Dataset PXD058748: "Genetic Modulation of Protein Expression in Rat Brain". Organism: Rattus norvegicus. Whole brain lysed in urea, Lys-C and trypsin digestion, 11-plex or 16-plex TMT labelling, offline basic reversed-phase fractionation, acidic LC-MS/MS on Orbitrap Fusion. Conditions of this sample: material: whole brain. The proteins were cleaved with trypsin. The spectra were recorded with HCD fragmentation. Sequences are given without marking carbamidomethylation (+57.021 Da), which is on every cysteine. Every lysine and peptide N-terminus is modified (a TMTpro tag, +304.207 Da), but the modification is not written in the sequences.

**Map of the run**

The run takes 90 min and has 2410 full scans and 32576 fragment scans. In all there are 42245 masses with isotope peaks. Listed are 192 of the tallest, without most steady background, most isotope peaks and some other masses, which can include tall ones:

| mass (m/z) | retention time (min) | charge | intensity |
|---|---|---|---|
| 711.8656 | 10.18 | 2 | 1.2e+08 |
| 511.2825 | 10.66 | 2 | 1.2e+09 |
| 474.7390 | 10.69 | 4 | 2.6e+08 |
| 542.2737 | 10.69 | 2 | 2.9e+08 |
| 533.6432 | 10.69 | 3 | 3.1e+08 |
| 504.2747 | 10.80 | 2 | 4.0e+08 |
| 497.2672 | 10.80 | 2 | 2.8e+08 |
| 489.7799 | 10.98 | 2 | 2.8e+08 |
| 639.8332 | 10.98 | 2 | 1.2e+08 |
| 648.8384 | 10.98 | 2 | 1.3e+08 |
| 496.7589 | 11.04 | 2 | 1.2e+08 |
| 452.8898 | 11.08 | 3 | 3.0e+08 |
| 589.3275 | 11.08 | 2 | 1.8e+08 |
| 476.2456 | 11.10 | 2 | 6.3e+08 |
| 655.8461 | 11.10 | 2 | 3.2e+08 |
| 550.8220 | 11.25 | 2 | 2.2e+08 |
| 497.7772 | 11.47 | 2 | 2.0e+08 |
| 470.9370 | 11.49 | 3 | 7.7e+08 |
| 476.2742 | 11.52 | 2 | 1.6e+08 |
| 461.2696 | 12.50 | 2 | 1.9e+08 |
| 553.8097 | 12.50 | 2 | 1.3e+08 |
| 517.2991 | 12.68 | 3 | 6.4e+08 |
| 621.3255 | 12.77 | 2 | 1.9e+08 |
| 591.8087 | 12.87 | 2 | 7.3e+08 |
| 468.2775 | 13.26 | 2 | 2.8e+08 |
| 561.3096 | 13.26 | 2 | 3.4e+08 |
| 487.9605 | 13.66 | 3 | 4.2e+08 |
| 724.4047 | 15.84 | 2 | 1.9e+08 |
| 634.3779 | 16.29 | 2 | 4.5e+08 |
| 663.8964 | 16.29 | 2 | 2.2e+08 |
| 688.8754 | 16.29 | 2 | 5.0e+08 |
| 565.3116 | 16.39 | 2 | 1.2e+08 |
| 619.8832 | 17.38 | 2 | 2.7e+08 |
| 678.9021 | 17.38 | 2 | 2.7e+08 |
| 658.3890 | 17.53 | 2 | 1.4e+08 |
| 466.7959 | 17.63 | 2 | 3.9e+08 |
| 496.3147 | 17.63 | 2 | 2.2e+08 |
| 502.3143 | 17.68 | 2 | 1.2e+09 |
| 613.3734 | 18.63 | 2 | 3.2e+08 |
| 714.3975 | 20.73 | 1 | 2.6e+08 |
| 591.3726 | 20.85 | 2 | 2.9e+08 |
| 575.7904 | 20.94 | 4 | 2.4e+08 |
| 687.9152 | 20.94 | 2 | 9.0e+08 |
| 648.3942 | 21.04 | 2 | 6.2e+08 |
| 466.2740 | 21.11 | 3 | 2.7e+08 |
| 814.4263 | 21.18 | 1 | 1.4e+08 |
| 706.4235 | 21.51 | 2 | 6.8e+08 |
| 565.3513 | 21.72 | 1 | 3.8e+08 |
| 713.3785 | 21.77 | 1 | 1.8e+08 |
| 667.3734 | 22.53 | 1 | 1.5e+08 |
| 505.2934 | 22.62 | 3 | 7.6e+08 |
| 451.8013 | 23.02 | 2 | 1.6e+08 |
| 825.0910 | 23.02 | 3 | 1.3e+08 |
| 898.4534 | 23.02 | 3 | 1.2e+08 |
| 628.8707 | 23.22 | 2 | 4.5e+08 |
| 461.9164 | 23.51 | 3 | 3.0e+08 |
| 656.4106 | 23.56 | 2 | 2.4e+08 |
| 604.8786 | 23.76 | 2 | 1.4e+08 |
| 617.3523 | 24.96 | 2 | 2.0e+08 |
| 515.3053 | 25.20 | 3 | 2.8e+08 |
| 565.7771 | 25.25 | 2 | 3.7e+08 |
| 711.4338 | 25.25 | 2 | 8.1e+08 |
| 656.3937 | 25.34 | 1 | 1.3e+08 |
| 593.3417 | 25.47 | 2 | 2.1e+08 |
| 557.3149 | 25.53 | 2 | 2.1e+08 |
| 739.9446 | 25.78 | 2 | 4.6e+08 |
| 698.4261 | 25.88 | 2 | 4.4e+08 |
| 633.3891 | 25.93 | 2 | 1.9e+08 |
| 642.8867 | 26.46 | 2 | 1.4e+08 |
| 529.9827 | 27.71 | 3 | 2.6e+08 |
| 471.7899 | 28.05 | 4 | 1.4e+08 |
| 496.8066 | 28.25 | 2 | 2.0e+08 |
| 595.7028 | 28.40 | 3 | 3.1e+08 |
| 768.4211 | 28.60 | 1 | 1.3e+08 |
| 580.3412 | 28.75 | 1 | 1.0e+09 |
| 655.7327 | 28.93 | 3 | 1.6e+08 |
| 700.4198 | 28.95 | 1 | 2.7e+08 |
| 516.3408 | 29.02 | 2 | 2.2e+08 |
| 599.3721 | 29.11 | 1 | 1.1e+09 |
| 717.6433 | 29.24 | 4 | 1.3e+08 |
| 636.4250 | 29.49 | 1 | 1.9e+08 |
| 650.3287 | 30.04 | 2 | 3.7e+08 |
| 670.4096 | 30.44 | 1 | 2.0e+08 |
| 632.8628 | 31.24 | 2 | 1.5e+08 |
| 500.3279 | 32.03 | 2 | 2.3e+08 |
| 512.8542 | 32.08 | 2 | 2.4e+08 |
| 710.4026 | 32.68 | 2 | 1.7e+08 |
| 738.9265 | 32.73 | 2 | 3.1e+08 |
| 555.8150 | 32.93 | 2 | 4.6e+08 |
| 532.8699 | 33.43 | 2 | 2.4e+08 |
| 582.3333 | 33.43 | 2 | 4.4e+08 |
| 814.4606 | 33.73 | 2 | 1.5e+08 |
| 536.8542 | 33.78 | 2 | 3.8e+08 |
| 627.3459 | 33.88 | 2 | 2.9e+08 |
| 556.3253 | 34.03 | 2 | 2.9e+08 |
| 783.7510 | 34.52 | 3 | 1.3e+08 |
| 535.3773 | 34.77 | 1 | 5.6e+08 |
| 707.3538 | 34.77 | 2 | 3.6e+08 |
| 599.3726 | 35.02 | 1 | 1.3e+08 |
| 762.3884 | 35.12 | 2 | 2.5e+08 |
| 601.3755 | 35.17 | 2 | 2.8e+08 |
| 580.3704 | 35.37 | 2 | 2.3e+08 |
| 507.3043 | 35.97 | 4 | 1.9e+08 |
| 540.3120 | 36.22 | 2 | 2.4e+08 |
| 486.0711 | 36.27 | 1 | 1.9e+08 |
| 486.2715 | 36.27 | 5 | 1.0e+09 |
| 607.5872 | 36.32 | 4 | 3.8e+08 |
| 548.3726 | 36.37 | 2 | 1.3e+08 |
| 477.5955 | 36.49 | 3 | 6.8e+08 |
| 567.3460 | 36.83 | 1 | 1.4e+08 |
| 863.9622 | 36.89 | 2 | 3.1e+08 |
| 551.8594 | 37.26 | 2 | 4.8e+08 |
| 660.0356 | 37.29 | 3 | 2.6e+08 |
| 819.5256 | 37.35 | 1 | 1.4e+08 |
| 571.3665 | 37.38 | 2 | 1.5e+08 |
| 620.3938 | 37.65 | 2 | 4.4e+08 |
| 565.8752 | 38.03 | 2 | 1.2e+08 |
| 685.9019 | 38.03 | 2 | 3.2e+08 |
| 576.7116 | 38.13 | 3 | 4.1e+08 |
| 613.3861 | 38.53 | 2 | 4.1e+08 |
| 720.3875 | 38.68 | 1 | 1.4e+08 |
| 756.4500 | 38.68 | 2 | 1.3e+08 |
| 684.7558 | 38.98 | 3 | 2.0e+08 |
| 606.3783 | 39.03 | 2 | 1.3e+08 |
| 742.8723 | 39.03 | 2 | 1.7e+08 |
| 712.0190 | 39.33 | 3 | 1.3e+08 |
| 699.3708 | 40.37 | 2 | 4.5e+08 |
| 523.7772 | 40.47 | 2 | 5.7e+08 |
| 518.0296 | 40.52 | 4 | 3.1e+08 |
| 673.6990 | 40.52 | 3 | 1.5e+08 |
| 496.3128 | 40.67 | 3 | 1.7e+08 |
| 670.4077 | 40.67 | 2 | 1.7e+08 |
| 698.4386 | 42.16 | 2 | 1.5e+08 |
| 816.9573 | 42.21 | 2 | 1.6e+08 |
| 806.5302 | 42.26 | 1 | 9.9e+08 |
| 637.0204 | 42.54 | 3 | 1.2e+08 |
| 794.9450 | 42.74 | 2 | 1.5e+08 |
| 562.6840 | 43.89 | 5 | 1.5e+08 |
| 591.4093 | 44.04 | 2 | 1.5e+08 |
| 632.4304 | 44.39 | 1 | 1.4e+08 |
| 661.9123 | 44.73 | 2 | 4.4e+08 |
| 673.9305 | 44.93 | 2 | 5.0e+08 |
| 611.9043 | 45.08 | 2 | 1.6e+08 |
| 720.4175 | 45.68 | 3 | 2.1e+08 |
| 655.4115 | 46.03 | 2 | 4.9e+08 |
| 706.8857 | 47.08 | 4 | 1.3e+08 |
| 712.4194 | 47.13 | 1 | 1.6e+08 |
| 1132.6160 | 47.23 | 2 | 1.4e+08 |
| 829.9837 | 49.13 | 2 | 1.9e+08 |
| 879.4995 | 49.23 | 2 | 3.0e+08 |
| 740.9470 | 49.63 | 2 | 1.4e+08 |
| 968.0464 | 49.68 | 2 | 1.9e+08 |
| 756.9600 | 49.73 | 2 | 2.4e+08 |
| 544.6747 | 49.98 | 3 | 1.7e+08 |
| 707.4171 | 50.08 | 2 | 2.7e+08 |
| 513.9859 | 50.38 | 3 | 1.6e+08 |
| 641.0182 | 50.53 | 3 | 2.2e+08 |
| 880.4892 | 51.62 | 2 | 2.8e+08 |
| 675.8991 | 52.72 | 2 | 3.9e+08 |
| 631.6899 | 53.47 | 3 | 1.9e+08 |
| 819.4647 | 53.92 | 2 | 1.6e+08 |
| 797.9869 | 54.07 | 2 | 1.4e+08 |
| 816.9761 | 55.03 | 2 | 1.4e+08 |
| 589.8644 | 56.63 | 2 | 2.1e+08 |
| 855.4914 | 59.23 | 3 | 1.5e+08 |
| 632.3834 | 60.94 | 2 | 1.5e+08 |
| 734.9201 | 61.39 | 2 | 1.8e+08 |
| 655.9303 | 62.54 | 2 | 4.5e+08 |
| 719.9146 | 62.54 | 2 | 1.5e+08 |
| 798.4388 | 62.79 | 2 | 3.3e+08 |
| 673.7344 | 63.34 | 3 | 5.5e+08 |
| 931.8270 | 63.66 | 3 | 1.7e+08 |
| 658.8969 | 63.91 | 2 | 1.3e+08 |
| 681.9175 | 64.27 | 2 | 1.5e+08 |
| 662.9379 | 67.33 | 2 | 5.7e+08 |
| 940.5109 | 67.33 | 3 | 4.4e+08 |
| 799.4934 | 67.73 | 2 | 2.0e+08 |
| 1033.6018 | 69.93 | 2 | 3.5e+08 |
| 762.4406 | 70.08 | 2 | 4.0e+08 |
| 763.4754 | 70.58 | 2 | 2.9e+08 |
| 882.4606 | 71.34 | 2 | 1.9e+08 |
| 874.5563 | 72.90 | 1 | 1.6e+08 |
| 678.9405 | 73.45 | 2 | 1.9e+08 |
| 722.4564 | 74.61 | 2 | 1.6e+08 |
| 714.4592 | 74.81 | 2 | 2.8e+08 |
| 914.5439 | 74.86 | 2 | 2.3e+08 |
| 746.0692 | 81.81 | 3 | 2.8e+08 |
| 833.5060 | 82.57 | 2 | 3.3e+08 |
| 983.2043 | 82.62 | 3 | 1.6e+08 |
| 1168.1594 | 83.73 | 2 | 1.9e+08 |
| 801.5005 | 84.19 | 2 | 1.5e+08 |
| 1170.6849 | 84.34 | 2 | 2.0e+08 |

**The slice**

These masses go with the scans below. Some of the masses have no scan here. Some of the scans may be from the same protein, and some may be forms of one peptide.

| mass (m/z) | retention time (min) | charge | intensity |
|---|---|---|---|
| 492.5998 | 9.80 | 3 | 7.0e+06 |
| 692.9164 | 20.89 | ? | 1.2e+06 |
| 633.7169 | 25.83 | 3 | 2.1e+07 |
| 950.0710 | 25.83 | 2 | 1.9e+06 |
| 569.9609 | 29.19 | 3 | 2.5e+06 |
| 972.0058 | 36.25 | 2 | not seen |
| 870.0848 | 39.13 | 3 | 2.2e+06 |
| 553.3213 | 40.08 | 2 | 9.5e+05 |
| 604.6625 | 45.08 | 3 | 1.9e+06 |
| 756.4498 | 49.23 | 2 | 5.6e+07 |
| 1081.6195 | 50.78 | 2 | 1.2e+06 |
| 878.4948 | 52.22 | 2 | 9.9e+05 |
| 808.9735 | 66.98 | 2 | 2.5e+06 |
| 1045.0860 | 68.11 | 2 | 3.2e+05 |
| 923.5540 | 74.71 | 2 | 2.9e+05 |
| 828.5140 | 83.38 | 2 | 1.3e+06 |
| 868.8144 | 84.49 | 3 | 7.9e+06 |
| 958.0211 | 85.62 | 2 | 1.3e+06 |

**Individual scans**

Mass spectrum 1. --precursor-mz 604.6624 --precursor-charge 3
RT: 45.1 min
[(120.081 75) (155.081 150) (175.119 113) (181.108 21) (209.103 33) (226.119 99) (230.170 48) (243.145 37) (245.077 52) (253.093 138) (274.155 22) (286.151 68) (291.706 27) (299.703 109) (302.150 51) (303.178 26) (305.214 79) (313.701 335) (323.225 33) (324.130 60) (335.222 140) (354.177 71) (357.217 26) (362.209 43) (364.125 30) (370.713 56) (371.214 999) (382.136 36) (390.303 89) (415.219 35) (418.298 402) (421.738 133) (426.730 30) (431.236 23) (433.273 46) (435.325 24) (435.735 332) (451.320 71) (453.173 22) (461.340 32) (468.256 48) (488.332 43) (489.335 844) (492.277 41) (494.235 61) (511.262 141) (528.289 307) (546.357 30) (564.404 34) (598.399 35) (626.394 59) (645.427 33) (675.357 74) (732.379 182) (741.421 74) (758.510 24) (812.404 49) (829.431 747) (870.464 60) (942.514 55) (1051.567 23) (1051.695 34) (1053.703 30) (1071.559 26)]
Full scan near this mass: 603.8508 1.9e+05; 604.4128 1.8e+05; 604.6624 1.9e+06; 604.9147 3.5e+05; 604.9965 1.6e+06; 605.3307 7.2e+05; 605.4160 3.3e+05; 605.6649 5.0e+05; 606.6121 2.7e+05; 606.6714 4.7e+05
Sequences that fit:
1. LAHDELPGFPQQR, 99%
Interpreted peaks:
- 175.119: y1 +R
- 303.178: y2 +Q
- 431.236: y3 +Q
- 528.289: y4 +P
- 675.357: y5 +F
- 732.379: y6 +G
- 829.431: y7 +P
- 415.219: y7++
- 942.514: y8 +L
- 1071.559: y9 +E
- 418.298: b1 +L
- 489.335: b2 +A
- 626.394: b3 +H
- 313.701: b3++
- 741.421: b4 +D
- 371.214: b4++
- 870.464: b5 +E
- 435.735: b5++
- 492.277: b6++ +L
- 286.151: y2-NH3
- 511.262: y4-NH3
- 812.404: y7-NH3
- 362.209: b4-H2O++
- 426.730: b5-H2O++
- 390.303: a1
- 461.340: a2
- 598.399: a3
- 155.081: int(PG)
- 181.108: int(AH-CO)
- 209.103: int(AH)
- 226.119: int(PQ)
- 245.077: int(DE)
- 253.093: int(HD)
- 302.150: int(PGF)
- 324.130: int(AHD)
- 354.177: int(PQQ)
- 364.125: int(HDE-H2O)
- 382.136: int(HDE)
- 453.173: int(AHDE)
- 120.081: Imm-F
- 305.214: intact tag

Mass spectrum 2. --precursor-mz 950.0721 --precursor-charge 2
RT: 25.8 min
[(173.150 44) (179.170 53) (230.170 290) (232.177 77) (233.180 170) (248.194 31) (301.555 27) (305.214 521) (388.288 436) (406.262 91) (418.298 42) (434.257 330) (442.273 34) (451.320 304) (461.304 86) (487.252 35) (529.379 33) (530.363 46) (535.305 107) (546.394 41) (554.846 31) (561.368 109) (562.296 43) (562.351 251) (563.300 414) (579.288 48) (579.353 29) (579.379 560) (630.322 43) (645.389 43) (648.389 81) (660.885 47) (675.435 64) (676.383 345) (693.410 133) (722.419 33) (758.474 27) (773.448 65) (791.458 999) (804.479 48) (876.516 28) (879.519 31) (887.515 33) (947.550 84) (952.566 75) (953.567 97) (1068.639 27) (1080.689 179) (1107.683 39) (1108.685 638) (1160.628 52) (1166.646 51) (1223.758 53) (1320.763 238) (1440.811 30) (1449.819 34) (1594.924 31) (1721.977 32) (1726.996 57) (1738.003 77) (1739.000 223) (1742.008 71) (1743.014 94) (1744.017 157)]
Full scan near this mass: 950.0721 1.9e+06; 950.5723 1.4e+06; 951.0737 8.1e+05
Sequences that fit:
1. EELKPDQK, 95%
Interpreted peaks:
- 451.320: y1 +K
- 579.379: y2 +Q
- 791.458: y4 +PD
- 1223.758: y5 +K
- 434.257: b1 +E
- 563.300: b2 +E
- 676.383: b3 +L
- 1108.685: b4 +K
- 554.846: b4++
- 1320.763: b6 +PD
- 660.885: b6++
- 561.368: y2-H2O
- 562.351: y2-NH3
- 773.448: y4-H2O
- 406.262: a1
- 535.305: a2
- 648.389: a3
- 1080.689: a4
- 530.363: int(KP)
- 546.394: int(LK)
- 645.389: int(KPD)
- 675.435: int(ELK)
- 758.474: int(LKPD)
- 305.214: intact tag

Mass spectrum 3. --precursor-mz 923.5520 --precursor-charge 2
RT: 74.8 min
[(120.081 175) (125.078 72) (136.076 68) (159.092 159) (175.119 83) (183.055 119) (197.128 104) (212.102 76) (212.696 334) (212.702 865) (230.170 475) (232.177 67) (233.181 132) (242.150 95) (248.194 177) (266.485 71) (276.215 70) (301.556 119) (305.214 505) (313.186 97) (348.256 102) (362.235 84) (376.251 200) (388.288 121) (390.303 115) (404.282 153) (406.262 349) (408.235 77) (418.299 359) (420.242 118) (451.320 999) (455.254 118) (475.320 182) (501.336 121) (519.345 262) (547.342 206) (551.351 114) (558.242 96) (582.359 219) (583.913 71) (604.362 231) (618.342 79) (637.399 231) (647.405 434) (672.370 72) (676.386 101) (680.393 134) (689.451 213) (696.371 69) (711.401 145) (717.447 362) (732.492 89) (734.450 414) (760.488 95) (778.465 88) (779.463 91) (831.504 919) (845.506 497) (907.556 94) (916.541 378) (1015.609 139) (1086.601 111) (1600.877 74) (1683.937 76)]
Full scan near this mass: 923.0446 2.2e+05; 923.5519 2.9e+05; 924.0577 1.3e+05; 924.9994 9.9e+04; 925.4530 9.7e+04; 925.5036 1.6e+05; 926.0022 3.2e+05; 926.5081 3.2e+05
Sequences that fit:
1. LEGLQAVPPWK, 90%
Interpreted peaks:
- 451.320: y1 +K
- 637.399: y2 +W
- 734.450: y3 +P
- 831.504: y4 +P
- 418.299: b1 +L
- 547.342: b2 +E
- 604.362: b3 +G
- 717.447: b4 +L
- 845.506: b5 +Q
- 916.541: b6 +A
- 1015.609: b7 +V
- 390.303: a1
- 519.345: a2
- 689.451: a4
- 197.128: int(VP)
- 242.150: int(LQ)
- 313.186: int(LQA)
- 159.092: Imm-W
- 305.214: intact tag

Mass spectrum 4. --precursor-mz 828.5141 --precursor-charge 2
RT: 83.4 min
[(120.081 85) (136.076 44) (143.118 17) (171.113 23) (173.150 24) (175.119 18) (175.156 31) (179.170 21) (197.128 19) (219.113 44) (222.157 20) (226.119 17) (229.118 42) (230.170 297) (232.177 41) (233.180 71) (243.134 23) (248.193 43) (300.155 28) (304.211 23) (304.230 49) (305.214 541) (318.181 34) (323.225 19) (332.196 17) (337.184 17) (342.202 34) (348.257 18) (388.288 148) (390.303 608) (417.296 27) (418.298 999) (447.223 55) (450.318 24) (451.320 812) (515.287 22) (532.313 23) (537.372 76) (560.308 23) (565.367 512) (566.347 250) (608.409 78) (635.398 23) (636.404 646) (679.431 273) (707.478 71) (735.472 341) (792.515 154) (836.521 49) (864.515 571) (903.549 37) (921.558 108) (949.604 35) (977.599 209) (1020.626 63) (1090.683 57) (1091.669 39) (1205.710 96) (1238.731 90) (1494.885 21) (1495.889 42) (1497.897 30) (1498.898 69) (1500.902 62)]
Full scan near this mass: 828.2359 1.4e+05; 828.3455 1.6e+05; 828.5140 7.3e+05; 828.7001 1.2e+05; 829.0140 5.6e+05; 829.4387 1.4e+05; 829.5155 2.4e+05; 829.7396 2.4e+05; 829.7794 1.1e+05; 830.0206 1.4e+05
Sequences that fit:
1. IFAVEILDK, 99%
Interpreted peaks:
- 451.320: y1 +K
- 566.347: y2 +D
- 679.431: y3 +L
- 792.515: y4 +I
- 921.558: y5 +E
- 1020.626: y6 +V
- 1091.669: y7 +A
- 1238.731: y8 +F
- 418.298: b1 +I
- 565.367: b2 +F
- 636.404: b3 +A
- 735.472: b4 +V
- 864.515: b5 +E
- 977.599: b6 +I
- 1090.683: b7 +L
- 1205.710: b8 +D
- 903.549: y5-H2O
- 390.303: a1
- 537.372: a2
- 608.409: a3
- 707.478: a4
- 836.521: a5
- 949.604: a6
- 143.118: int(AV-CO)
- 171.113: int(AV)
- 219.113: int(FA)
- 229.118: int(VE)
- 243.134: int(EI)
- 300.155: int(AVE)
- 318.181: int(FAV)
- 342.202: int(VEI)
- 447.223: int(FAVE)
- 120.081: Imm-F
- 305.214: intact tag

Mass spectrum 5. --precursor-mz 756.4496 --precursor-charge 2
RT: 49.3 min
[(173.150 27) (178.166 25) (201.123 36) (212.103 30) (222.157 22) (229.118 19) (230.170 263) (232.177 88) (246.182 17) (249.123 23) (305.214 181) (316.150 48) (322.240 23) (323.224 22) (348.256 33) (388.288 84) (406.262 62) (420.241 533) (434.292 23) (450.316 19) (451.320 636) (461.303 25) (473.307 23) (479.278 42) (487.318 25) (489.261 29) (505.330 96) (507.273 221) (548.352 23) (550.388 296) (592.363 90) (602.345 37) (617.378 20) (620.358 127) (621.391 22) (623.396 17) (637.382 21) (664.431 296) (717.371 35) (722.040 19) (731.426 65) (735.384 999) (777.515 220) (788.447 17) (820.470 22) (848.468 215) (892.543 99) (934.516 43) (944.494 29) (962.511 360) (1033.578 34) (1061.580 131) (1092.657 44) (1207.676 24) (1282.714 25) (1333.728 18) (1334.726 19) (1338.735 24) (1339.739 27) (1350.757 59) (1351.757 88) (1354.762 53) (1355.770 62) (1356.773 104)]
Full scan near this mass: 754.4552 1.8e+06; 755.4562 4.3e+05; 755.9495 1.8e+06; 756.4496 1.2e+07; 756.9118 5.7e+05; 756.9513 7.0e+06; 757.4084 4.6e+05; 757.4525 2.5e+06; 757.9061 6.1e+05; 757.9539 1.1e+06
Sequences that fit:
1. DSLDINVK, 99%
Interpreted peaks:
- 451.320: y1 +K
- 550.388: y2 +V
- 664.431: y3 +N
- 777.515: y4 +I
- 892.543: y5 +D
- 1092.657: y7 +SL
- 420.241: b1 +D
- 507.273: b2 +S
- 620.358: b3 +L
- 735.384: b4 +D
- 848.468: b5 +I
- 962.511: b6 +N
- 1061.580: b7 +V
- 434.292: y1-NH3
- 489.261: b2-H2O
- 602.345: b3-H2O
- 717.371: b4-H2O
- 944.494: b6-H2O
- 479.278: a2
- 592.363: a3
- 820.470: a5
- 934.516: a6
- 1033.578: a7
- 201.123: int(SL)
- 229.118: int(LD)
- 316.150: int(SLD)
- 305.214: intact tag

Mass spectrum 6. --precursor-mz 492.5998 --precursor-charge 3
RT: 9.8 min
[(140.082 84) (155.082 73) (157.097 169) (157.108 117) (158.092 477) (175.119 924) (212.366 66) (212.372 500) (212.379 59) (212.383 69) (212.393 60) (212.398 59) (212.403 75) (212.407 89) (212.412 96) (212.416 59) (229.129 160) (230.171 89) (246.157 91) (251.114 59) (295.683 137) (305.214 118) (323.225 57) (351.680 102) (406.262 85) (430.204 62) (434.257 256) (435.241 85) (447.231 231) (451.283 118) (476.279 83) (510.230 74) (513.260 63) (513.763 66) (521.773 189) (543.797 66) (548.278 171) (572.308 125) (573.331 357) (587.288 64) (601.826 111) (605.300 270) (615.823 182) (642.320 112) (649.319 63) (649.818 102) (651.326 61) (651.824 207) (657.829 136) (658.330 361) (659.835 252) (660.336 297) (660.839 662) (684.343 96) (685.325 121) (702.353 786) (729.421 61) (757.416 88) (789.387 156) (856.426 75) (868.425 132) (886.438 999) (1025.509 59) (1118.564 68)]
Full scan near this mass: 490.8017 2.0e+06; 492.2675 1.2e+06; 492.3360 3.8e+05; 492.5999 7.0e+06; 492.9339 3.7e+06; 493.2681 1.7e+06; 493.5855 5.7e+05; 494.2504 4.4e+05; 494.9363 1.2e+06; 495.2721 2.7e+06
Sequences that fit:
1. ERPSPGTGGSAR, 99%
Interpreted peaks:
- 175.119: y1 +R
- 246.157: y2 +A
- 447.231: y5 +GGS
- 548.278: y6 +T
- 605.300: y7 +G
- 702.353: y8 +P
- 351.680: y8++
- 789.387: y9 +S
- 886.438: y10 +P
- 521.773: y11++ +R
- 434.257: b1 +E
- 295.683: b2++ +R
- 543.797: b8++
- 572.308: b9++ +G
- 615.823: b10++ +S
- 157.108: y1-H2O
- 158.092: y1-NH3
- 229.129: y2-NH3
- 430.204: y5-NH3
- 587.288: y7-H2O
- 684.343: y8-H2O
- 685.325: y8-NH3
- 868.425: y10-H2O
- 1025.509: y11-NH3
- 513.260: y11-NH3++
- 573.331: b2-NH3
- 757.416: b4-NH3
- 406.262: a1
- 155.082: int(PG)
- 305.214: intact tag
- 513.763: y11-NH3++ M+1

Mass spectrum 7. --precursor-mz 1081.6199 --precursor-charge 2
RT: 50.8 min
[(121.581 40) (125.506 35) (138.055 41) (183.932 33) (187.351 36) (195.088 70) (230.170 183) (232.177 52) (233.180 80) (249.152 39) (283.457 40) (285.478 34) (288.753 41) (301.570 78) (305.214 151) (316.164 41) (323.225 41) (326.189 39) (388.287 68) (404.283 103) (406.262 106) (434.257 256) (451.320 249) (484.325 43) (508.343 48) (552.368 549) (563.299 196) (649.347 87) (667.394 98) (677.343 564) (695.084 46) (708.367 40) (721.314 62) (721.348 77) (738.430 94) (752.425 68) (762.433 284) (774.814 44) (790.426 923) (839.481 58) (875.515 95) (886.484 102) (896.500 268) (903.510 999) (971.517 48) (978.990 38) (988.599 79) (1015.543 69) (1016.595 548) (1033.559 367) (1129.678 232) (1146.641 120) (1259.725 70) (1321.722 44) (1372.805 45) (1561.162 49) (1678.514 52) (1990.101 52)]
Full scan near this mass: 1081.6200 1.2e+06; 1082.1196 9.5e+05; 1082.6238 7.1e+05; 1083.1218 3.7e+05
Sequences that fit:
1. EENLLIIHGTADTK, 99%
Interpreted peaks:
- 451.320: y1 +K
- 552.368: y2 +T
- 667.394: y3 +D
- 738.430: y4 +A
- 839.481: y5 +T
- 896.500: y6 +G
- 1033.559: y7 +H
- 1146.641: y8 +I
- 1259.725: y9 +I
- 1372.805: y10 +L
- 434.257: b1 +E
- 563.299: b2 +E
- 677.343: b3 +N
- 790.426: b4 +L
- 903.510: b5 +L
- 1016.595: b6 +I
- 1129.678: b7 +I
- 1015.543: y7-H2O
- 886.484: b5-NH3
- 406.262: a1
- 649.347: a3
- 762.433: a4
- 875.515: a5
- 988.599: a6
- 195.088: int(HG)
- 305.214: intact tag

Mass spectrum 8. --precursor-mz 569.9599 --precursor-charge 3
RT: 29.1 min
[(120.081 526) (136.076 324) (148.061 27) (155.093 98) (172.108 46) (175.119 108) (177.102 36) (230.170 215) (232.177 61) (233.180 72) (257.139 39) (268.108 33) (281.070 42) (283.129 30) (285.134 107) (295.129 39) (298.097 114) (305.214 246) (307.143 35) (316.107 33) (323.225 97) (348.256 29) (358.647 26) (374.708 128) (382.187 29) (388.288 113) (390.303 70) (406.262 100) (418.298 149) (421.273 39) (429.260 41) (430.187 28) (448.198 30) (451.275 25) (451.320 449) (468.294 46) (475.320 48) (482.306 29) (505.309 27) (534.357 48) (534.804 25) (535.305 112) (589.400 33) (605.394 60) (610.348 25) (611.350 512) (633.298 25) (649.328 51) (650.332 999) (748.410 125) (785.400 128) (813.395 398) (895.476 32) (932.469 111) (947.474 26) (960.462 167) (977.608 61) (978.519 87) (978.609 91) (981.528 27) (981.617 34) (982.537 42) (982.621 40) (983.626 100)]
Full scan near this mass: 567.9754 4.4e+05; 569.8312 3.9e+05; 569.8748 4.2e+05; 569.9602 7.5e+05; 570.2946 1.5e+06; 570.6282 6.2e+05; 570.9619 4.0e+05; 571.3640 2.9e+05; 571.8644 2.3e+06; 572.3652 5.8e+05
Sequences that fit:
1. TEDYFHCK, 99%
Interpreted peaks:
- 451.320: y1 +K
- 611.350: y2 +C
- 748.410: y3 +H
- 374.708: y3++
- 895.476: y4 +F
- 406.262: b1 +T
- 535.305: b2 +E
- 650.332: b3 +D
- 813.395: b4 +Y
- 960.462: b5 +F
- 785.400: a4
- 932.469: a5
- 257.139: int(FH-CO)
- 285.134: int(FH)
- 298.097: int(HC)
- 448.198: int(YFH)
- 120.081: Imm-F
- 136.076: Imm-Y
- 305.214: intact tag

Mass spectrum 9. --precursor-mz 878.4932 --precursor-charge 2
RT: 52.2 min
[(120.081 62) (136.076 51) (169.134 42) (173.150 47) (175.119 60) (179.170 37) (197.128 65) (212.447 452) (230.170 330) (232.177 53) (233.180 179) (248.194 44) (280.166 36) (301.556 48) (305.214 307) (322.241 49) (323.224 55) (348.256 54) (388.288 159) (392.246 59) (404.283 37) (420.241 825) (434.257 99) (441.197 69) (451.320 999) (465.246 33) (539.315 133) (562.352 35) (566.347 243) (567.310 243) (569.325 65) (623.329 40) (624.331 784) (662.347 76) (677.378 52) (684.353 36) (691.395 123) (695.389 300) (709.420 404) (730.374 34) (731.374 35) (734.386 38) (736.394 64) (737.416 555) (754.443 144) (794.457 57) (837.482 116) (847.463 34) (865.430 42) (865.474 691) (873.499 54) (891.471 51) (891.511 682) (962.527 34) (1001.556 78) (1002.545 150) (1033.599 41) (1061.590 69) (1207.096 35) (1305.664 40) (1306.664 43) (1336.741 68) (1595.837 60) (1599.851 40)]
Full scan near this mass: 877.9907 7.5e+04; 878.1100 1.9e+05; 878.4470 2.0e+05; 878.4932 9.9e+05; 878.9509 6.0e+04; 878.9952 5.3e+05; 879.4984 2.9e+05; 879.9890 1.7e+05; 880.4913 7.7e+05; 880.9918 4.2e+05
Sequences that fit:
1. DFGIQPVEDK, 99%
Interpreted peaks:
- 451.320: y1 +K
- 566.347: y2 +D
- 695.389: y3 +E
- 794.457: y4 +V
- 891.511: y5 +P
- 1336.741: y9
- 420.241: b1 +D
- 567.310: b2 +F
- 624.331: b3 +G
- 737.416: b4 +I
- 865.474: b5 +Q
- 962.527: b6 +P
- 1061.590: b7 +V
- 1305.664: b9 +ED
- 677.378: y3-H2O
- 873.499: y5-H2O
- 1001.556: y6-H2O
- 1002.545: y6-NH3
- 847.463: b5-H2O
- 392.246: a1
- 539.315: a2
- 709.420: a4
- 837.482: a5
- 1033.599: a7
- 169.134: int(PV-CO)
- 197.128: int(PV)
- 441.197: int(PVED)
- 120.081: Imm-F
- 305.214: intact tag
- 1306.664: b9 M+1

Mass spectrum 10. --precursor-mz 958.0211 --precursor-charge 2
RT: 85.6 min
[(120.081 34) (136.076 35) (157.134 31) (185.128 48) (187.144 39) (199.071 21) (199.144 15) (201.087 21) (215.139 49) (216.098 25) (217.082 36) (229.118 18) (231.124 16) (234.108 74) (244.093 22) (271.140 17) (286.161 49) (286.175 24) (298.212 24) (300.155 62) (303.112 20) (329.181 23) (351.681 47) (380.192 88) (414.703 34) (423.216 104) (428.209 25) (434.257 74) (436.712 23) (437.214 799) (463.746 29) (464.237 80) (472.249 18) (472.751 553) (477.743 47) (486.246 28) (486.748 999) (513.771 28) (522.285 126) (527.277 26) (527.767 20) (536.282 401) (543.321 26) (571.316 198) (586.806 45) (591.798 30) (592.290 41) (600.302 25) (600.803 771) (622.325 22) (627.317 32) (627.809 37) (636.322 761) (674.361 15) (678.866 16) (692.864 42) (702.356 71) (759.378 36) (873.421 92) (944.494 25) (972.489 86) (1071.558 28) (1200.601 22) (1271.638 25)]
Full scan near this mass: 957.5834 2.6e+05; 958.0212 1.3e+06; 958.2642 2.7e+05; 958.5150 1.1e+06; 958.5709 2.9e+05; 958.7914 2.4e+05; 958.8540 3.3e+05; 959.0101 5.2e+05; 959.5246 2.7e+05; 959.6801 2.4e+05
Sequences that fit:
1. EHMGNVVEALIALTN, 99%
Interpreted peaks:
- 234.108: y2 +TN
- 434.257: b1 +E
- 571.316: b2 +H
- 702.356: b3 +M
- 759.378: b4 +G
- 873.421: b5 +N
- 972.489: b6 +V
- 1071.558: b7 +V
- 536.282: b7++
- 1200.601: b8 +E
- 600.803: b8++
- 1271.638: b9 +A
- 636.322: b9++
- 692.864: b10++ +L
- 216.098: y2-H2O
- 217.082: y2-NH3
- 329.181: y3-H2O
- 527.277: b7-H2O++
- 527.767: b7-NH3++
- 591.798: b8-H2O++
- 592.290: b8-NH3++
- 627.317: b9-H2O++
- 627.809: b9-NH3++
- 543.321: a2
- 674.361: a3
- 944.494: a6
- 157.134: int(AL-CO)
- 185.128: int(AL)
- 187.144: int(LT-CO)
- 199.144: int(VV)
- 201.087: int(EA)
- 215.139: int(LT)
- 229.118: int(VE)
- 271.140: int(GNV)
- 286.175: int(ALT)
- 298.212: int(ALI)
- 300.155: int(VEA)
- 303.112: int(MGN)

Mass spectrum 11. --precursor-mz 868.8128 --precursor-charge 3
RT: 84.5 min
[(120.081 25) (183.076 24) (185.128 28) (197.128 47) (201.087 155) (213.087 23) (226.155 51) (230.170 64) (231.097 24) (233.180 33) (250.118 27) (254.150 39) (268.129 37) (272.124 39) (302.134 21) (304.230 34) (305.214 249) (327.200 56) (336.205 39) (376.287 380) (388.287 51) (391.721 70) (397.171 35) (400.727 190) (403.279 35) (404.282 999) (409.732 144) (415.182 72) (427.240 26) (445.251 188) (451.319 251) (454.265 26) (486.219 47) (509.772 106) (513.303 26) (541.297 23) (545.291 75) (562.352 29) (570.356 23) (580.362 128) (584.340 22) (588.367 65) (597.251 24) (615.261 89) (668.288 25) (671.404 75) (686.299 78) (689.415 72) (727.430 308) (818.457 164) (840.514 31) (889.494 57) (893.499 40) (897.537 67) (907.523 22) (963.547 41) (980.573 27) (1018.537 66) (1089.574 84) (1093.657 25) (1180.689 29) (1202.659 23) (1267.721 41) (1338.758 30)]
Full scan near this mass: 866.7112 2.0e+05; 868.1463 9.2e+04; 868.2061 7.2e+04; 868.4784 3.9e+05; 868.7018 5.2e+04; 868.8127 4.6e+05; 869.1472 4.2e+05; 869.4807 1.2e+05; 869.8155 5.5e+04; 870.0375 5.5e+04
Sequences that fit:
1. VPSTEAEALASSLM(ox)GLFEK, 90%
Interpreted peaks:
- 451.319: y1 +K
- 580.362: y2 +E
- 727.430: y3 +F
- 840.514: y4 +L
- 897.537: y5 +G
- 404.282: b1 +V
- 588.367: b3 +PS
- 689.415: b4 +T
- 818.457: b5 +E
- 889.494: b6 +A
- 1018.537: b7 +E
- 1089.574: b8 +A
- 1202.659: b9 +L
- 562.352: y2-H2O
- 980.573: y6-CH4SO
- 1093.657: y7-CH4SO
- 1180.689: y8-CH4SO
- 1267.721: y9-CH4SO
- 1338.758: y10-CH4SO
- 570.356: b3-H2O
- 671.404: b4-H2O
- 376.287: a1
- 183.076: int(EA-H2O)
- 185.128: int(AL)
- 201.087: int(EA)
- 213.087: int(TE-H2O)
- 231.097: int(TE)
- 272.124: int(AEA)
- 302.134: int(TEA)
- 415.182: int(PSTE)
- 486.219: int(PSTEA)
- 615.261: int(PSTEAE)
- 120.081: Imm-F
- 305.214: intact tag

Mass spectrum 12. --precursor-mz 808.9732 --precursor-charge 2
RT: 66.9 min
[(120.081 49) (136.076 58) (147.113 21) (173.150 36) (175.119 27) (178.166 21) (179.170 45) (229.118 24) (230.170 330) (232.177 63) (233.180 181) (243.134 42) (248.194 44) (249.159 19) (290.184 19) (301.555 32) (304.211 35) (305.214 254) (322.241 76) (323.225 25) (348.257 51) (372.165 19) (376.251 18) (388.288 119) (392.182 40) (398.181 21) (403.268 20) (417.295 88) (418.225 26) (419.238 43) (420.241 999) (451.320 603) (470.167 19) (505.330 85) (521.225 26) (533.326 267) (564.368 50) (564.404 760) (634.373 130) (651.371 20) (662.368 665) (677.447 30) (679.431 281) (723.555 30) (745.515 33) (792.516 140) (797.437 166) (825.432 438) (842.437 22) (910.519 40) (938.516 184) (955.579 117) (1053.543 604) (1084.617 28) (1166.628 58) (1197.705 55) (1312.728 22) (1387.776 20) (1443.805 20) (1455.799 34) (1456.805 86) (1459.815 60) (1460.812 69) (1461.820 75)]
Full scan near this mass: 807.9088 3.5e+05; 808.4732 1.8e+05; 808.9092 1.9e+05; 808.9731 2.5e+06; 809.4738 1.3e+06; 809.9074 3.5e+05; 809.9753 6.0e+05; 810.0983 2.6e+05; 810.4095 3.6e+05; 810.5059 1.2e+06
Sequences that fit:
1. DLEYLDLK, 99%
Interpreted peaks:
- 451.320: y1 +K
- 564.404: y2 +L
- 679.431: y3 +D
- 792.516: y4 +L
- 955.579: y5 +Y
- 1084.617: y6 +E
- 1197.705: y7 +L
- 420.241: b1 +D
- 533.326: b2 +L
- 662.368: b3 +E
- 825.432: b4 +Y
- 938.516: b5 +L
- 1053.543: b6 +D
- 1166.628: b7 +L
- 505.330: a2
- 634.373: a3
- 797.437: a4
- 910.519: a5
- 229.118: int(LD)
- 243.134: int(LE)
- 392.182: int(YLD)
- 521.225: int(EYLD)
- 136.076: Imm-Y
- 305.214: intact tag

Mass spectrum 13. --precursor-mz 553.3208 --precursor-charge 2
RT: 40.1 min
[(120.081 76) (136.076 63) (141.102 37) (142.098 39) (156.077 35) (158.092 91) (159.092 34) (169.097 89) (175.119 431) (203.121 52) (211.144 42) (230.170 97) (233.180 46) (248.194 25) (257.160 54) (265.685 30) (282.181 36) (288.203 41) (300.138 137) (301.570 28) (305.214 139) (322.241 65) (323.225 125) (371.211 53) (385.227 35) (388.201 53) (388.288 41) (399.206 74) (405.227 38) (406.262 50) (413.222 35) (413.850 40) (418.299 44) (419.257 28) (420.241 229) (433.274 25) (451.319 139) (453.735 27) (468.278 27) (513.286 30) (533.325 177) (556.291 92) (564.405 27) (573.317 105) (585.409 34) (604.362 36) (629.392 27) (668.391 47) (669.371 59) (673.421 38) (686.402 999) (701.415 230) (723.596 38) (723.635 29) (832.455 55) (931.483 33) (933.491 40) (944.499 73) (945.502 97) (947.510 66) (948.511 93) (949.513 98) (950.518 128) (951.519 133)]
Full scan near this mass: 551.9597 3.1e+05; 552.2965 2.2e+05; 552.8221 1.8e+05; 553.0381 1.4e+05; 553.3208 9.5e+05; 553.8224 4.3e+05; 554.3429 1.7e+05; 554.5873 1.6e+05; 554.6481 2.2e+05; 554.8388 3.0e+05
Sequences that fit:
1. DLPAMVR, 95%
Interpreted peaks:
- 175.119: y1 +R
- 405.227: y3 +MV
- 573.317: y5 +PA
- 686.402: y6 +L
- 420.241: b1 +D
- 533.325: b2 +L
- 701.415: b4 +PA
- 832.455: b5 +M
- 158.092: y1-NH3
- 257.160: y2-NH3
- 388.201: y3-NH3
- 556.291: y5-NH3
- 669.371: y6-NH3
- 673.421: a4
- 141.102: int(PA-CO)
- 169.097: int(PA)
- 211.144: int(LP)
- 282.181: int(LPA)
- 300.138: int(PAM)
- 399.206: int(PAMV)
- 413.222: int(LPAM)
- 305.214: intact tag

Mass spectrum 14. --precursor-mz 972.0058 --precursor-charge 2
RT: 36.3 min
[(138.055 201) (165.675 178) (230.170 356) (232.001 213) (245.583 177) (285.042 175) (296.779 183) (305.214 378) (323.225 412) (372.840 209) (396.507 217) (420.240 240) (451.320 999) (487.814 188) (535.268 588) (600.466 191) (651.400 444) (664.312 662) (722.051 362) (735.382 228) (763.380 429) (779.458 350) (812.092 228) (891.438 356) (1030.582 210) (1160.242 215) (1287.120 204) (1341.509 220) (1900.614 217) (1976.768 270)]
Sequences that fit:
1. DDEVQCIQAEK, 99%
Interpreted peaks:
- 451.320: y1 +K
- 651.400: y3 +AE
- 779.458: y4 +Q
- 420.240: b1 +D
- 535.268: b2 +D
- 664.312: b3 +E
- 763.380: b4 +V
- 891.438: b5 +Q
- 735.382: a4
- 305.214: intact tag

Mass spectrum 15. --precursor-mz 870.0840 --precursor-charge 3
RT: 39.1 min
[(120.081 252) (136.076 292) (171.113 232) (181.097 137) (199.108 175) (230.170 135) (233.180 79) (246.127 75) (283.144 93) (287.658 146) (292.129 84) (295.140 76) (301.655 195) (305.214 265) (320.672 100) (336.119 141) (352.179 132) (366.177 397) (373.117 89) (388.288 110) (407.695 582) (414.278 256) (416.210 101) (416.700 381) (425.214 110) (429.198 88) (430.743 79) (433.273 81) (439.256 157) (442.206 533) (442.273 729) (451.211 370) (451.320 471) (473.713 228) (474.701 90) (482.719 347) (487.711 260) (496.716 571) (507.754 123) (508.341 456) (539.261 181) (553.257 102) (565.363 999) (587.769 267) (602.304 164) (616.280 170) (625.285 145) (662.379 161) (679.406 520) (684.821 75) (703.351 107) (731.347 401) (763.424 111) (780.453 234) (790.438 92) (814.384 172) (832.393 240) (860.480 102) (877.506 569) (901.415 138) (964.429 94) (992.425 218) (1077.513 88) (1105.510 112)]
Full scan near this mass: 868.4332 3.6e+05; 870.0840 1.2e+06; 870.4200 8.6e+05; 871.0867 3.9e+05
Sequences that fit:
1. HCETCISGFYGDPTNGGK, 99%
Interpreted peaks:
- 451.320: y1 +K
- 508.341: y2 +G
- 565.363: y3 +G
- 679.406: y4 +N
- 780.453: y5 +T
- 877.506: y6 +P
- 439.256: y6++
- 442.273: b1 +H
- 602.304: b2 +C
- 301.655: b2++
- 731.347: b3 +E
- 366.177: b3++
- 832.393: b4 +T
- 416.700: b4++
- 992.425: b5 +C
- 496.716: b5++
- 1105.510: b6 +I
- 553.257: b6++
- 625.285: b8++ +SG
- 662.379: y4-NH3
- 763.424: y5-NH3
- 860.480: y6-NH3
- 430.743: y6-NH3++
- 814.384: b4-H2O
- 407.695: b4-H2O++
- 487.711: b5-H2O++
- 587.769: b7-H2O++
- 616.280: b8-H2O++
- 414.278: a1
- 703.351: a3
- 964.429: a5
- 1077.513: a6
- 171.113: int(PT-CO)
- 181.097: int(PT-H2O)
- 199.108: int(PT)
- 292.129: int(SGF)
- 336.119: int(YGD)
- 120.081: Imm-F
- 136.076: Imm-Y
- 305.214: intact tag

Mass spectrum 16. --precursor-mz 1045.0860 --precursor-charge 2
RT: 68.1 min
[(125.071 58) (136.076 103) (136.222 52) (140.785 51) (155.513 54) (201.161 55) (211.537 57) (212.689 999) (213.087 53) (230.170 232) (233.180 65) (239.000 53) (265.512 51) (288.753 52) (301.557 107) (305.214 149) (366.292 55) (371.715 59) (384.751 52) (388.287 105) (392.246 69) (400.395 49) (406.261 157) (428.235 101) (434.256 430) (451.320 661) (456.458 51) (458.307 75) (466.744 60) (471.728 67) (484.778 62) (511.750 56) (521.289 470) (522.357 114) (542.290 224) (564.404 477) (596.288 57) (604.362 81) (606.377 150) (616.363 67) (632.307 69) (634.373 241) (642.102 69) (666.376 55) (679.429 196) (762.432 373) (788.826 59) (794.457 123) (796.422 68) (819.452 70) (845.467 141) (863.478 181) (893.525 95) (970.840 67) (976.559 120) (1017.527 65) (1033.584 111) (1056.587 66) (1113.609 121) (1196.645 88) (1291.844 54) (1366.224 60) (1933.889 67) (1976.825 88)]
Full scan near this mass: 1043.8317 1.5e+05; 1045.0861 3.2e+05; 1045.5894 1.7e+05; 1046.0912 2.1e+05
Sequences that fit:
1. ESIQTLGYVDDLK, 99%
Interpreted peaks:
- 451.320: y1 +K
- 564.404: y2 +L
- 679.429: y3 +D
- 794.457: y4 +D
- 893.525: y5 +V
- 1056.587: y6 +Y
- 1113.609: y7 +G
- 434.256: b1 +E
- 521.289: b2 +S
- 634.373: b3 +I
- 762.432: b4 +Q
- 863.478: b5 +T
- 976.559: b6 +L
- 1033.584: b7 +G
- 1196.645: b8 +Y
- 819.452: y12-H2O++
- 616.363: b3-H2O
- 845.467: b5-H2O
- 406.261: a1
- 606.377: a3
- 136.076: Imm-Y
- 305.214: intact tag

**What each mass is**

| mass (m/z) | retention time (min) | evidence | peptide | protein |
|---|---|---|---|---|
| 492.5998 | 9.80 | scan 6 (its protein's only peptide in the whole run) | ERPSPGTGGSAR | Otud7a (rests on one peptide) |
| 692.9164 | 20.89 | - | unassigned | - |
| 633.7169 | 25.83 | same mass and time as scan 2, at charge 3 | EELKPDQK | Srp68 |
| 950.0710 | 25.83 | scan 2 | EELKPDQK | Srp68 |
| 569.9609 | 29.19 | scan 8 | TEDYFHCK | Tdrd7 |
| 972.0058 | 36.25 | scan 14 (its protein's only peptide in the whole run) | DDEVQCIQAEK | Rig1 (rests on one peptide) |
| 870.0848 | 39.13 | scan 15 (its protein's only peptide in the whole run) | HCETCISGFYGDPTNGGK | Atrn (rests on one peptide) |
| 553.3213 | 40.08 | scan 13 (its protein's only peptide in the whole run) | DLPAMVR | Ltn1 (rests on one peptide) |
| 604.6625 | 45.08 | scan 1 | LAHDELPGFPQQR | Spta1 |
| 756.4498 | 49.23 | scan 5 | DSLDINVK | Sh3gl3 |
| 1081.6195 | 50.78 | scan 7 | EENLLIIHGTADTK | Dpp10 |
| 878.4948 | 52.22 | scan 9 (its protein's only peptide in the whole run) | DFGIQPVEDK | Atxn7l3b (rests on one peptide) |
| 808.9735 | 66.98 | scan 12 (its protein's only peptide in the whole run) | DLEYLDLK | Plekha7 (rests on one peptide) |
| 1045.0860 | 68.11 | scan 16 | ESIQTLGYVDDLK | Susd2 |
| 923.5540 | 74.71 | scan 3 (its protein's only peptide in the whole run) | LEGLQAVPPWK | Irak1 (rests on one peptide) |
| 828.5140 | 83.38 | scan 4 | IFAVEILDK | Tdrd7 |
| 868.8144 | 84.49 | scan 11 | VPSTEAEALASSLM(ox)GLFEK | Gdi2 |
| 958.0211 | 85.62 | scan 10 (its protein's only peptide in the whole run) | EHMGNVVEALIALTN | Hypk (rests on one peptide) |

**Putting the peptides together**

- Scans 4 and 8: 2 peptides of Tudor domain-containing protein 7 (Tdrd7, Q9R1R4). These scans cover residues 618-626 and 701-708 of its 1113 residues.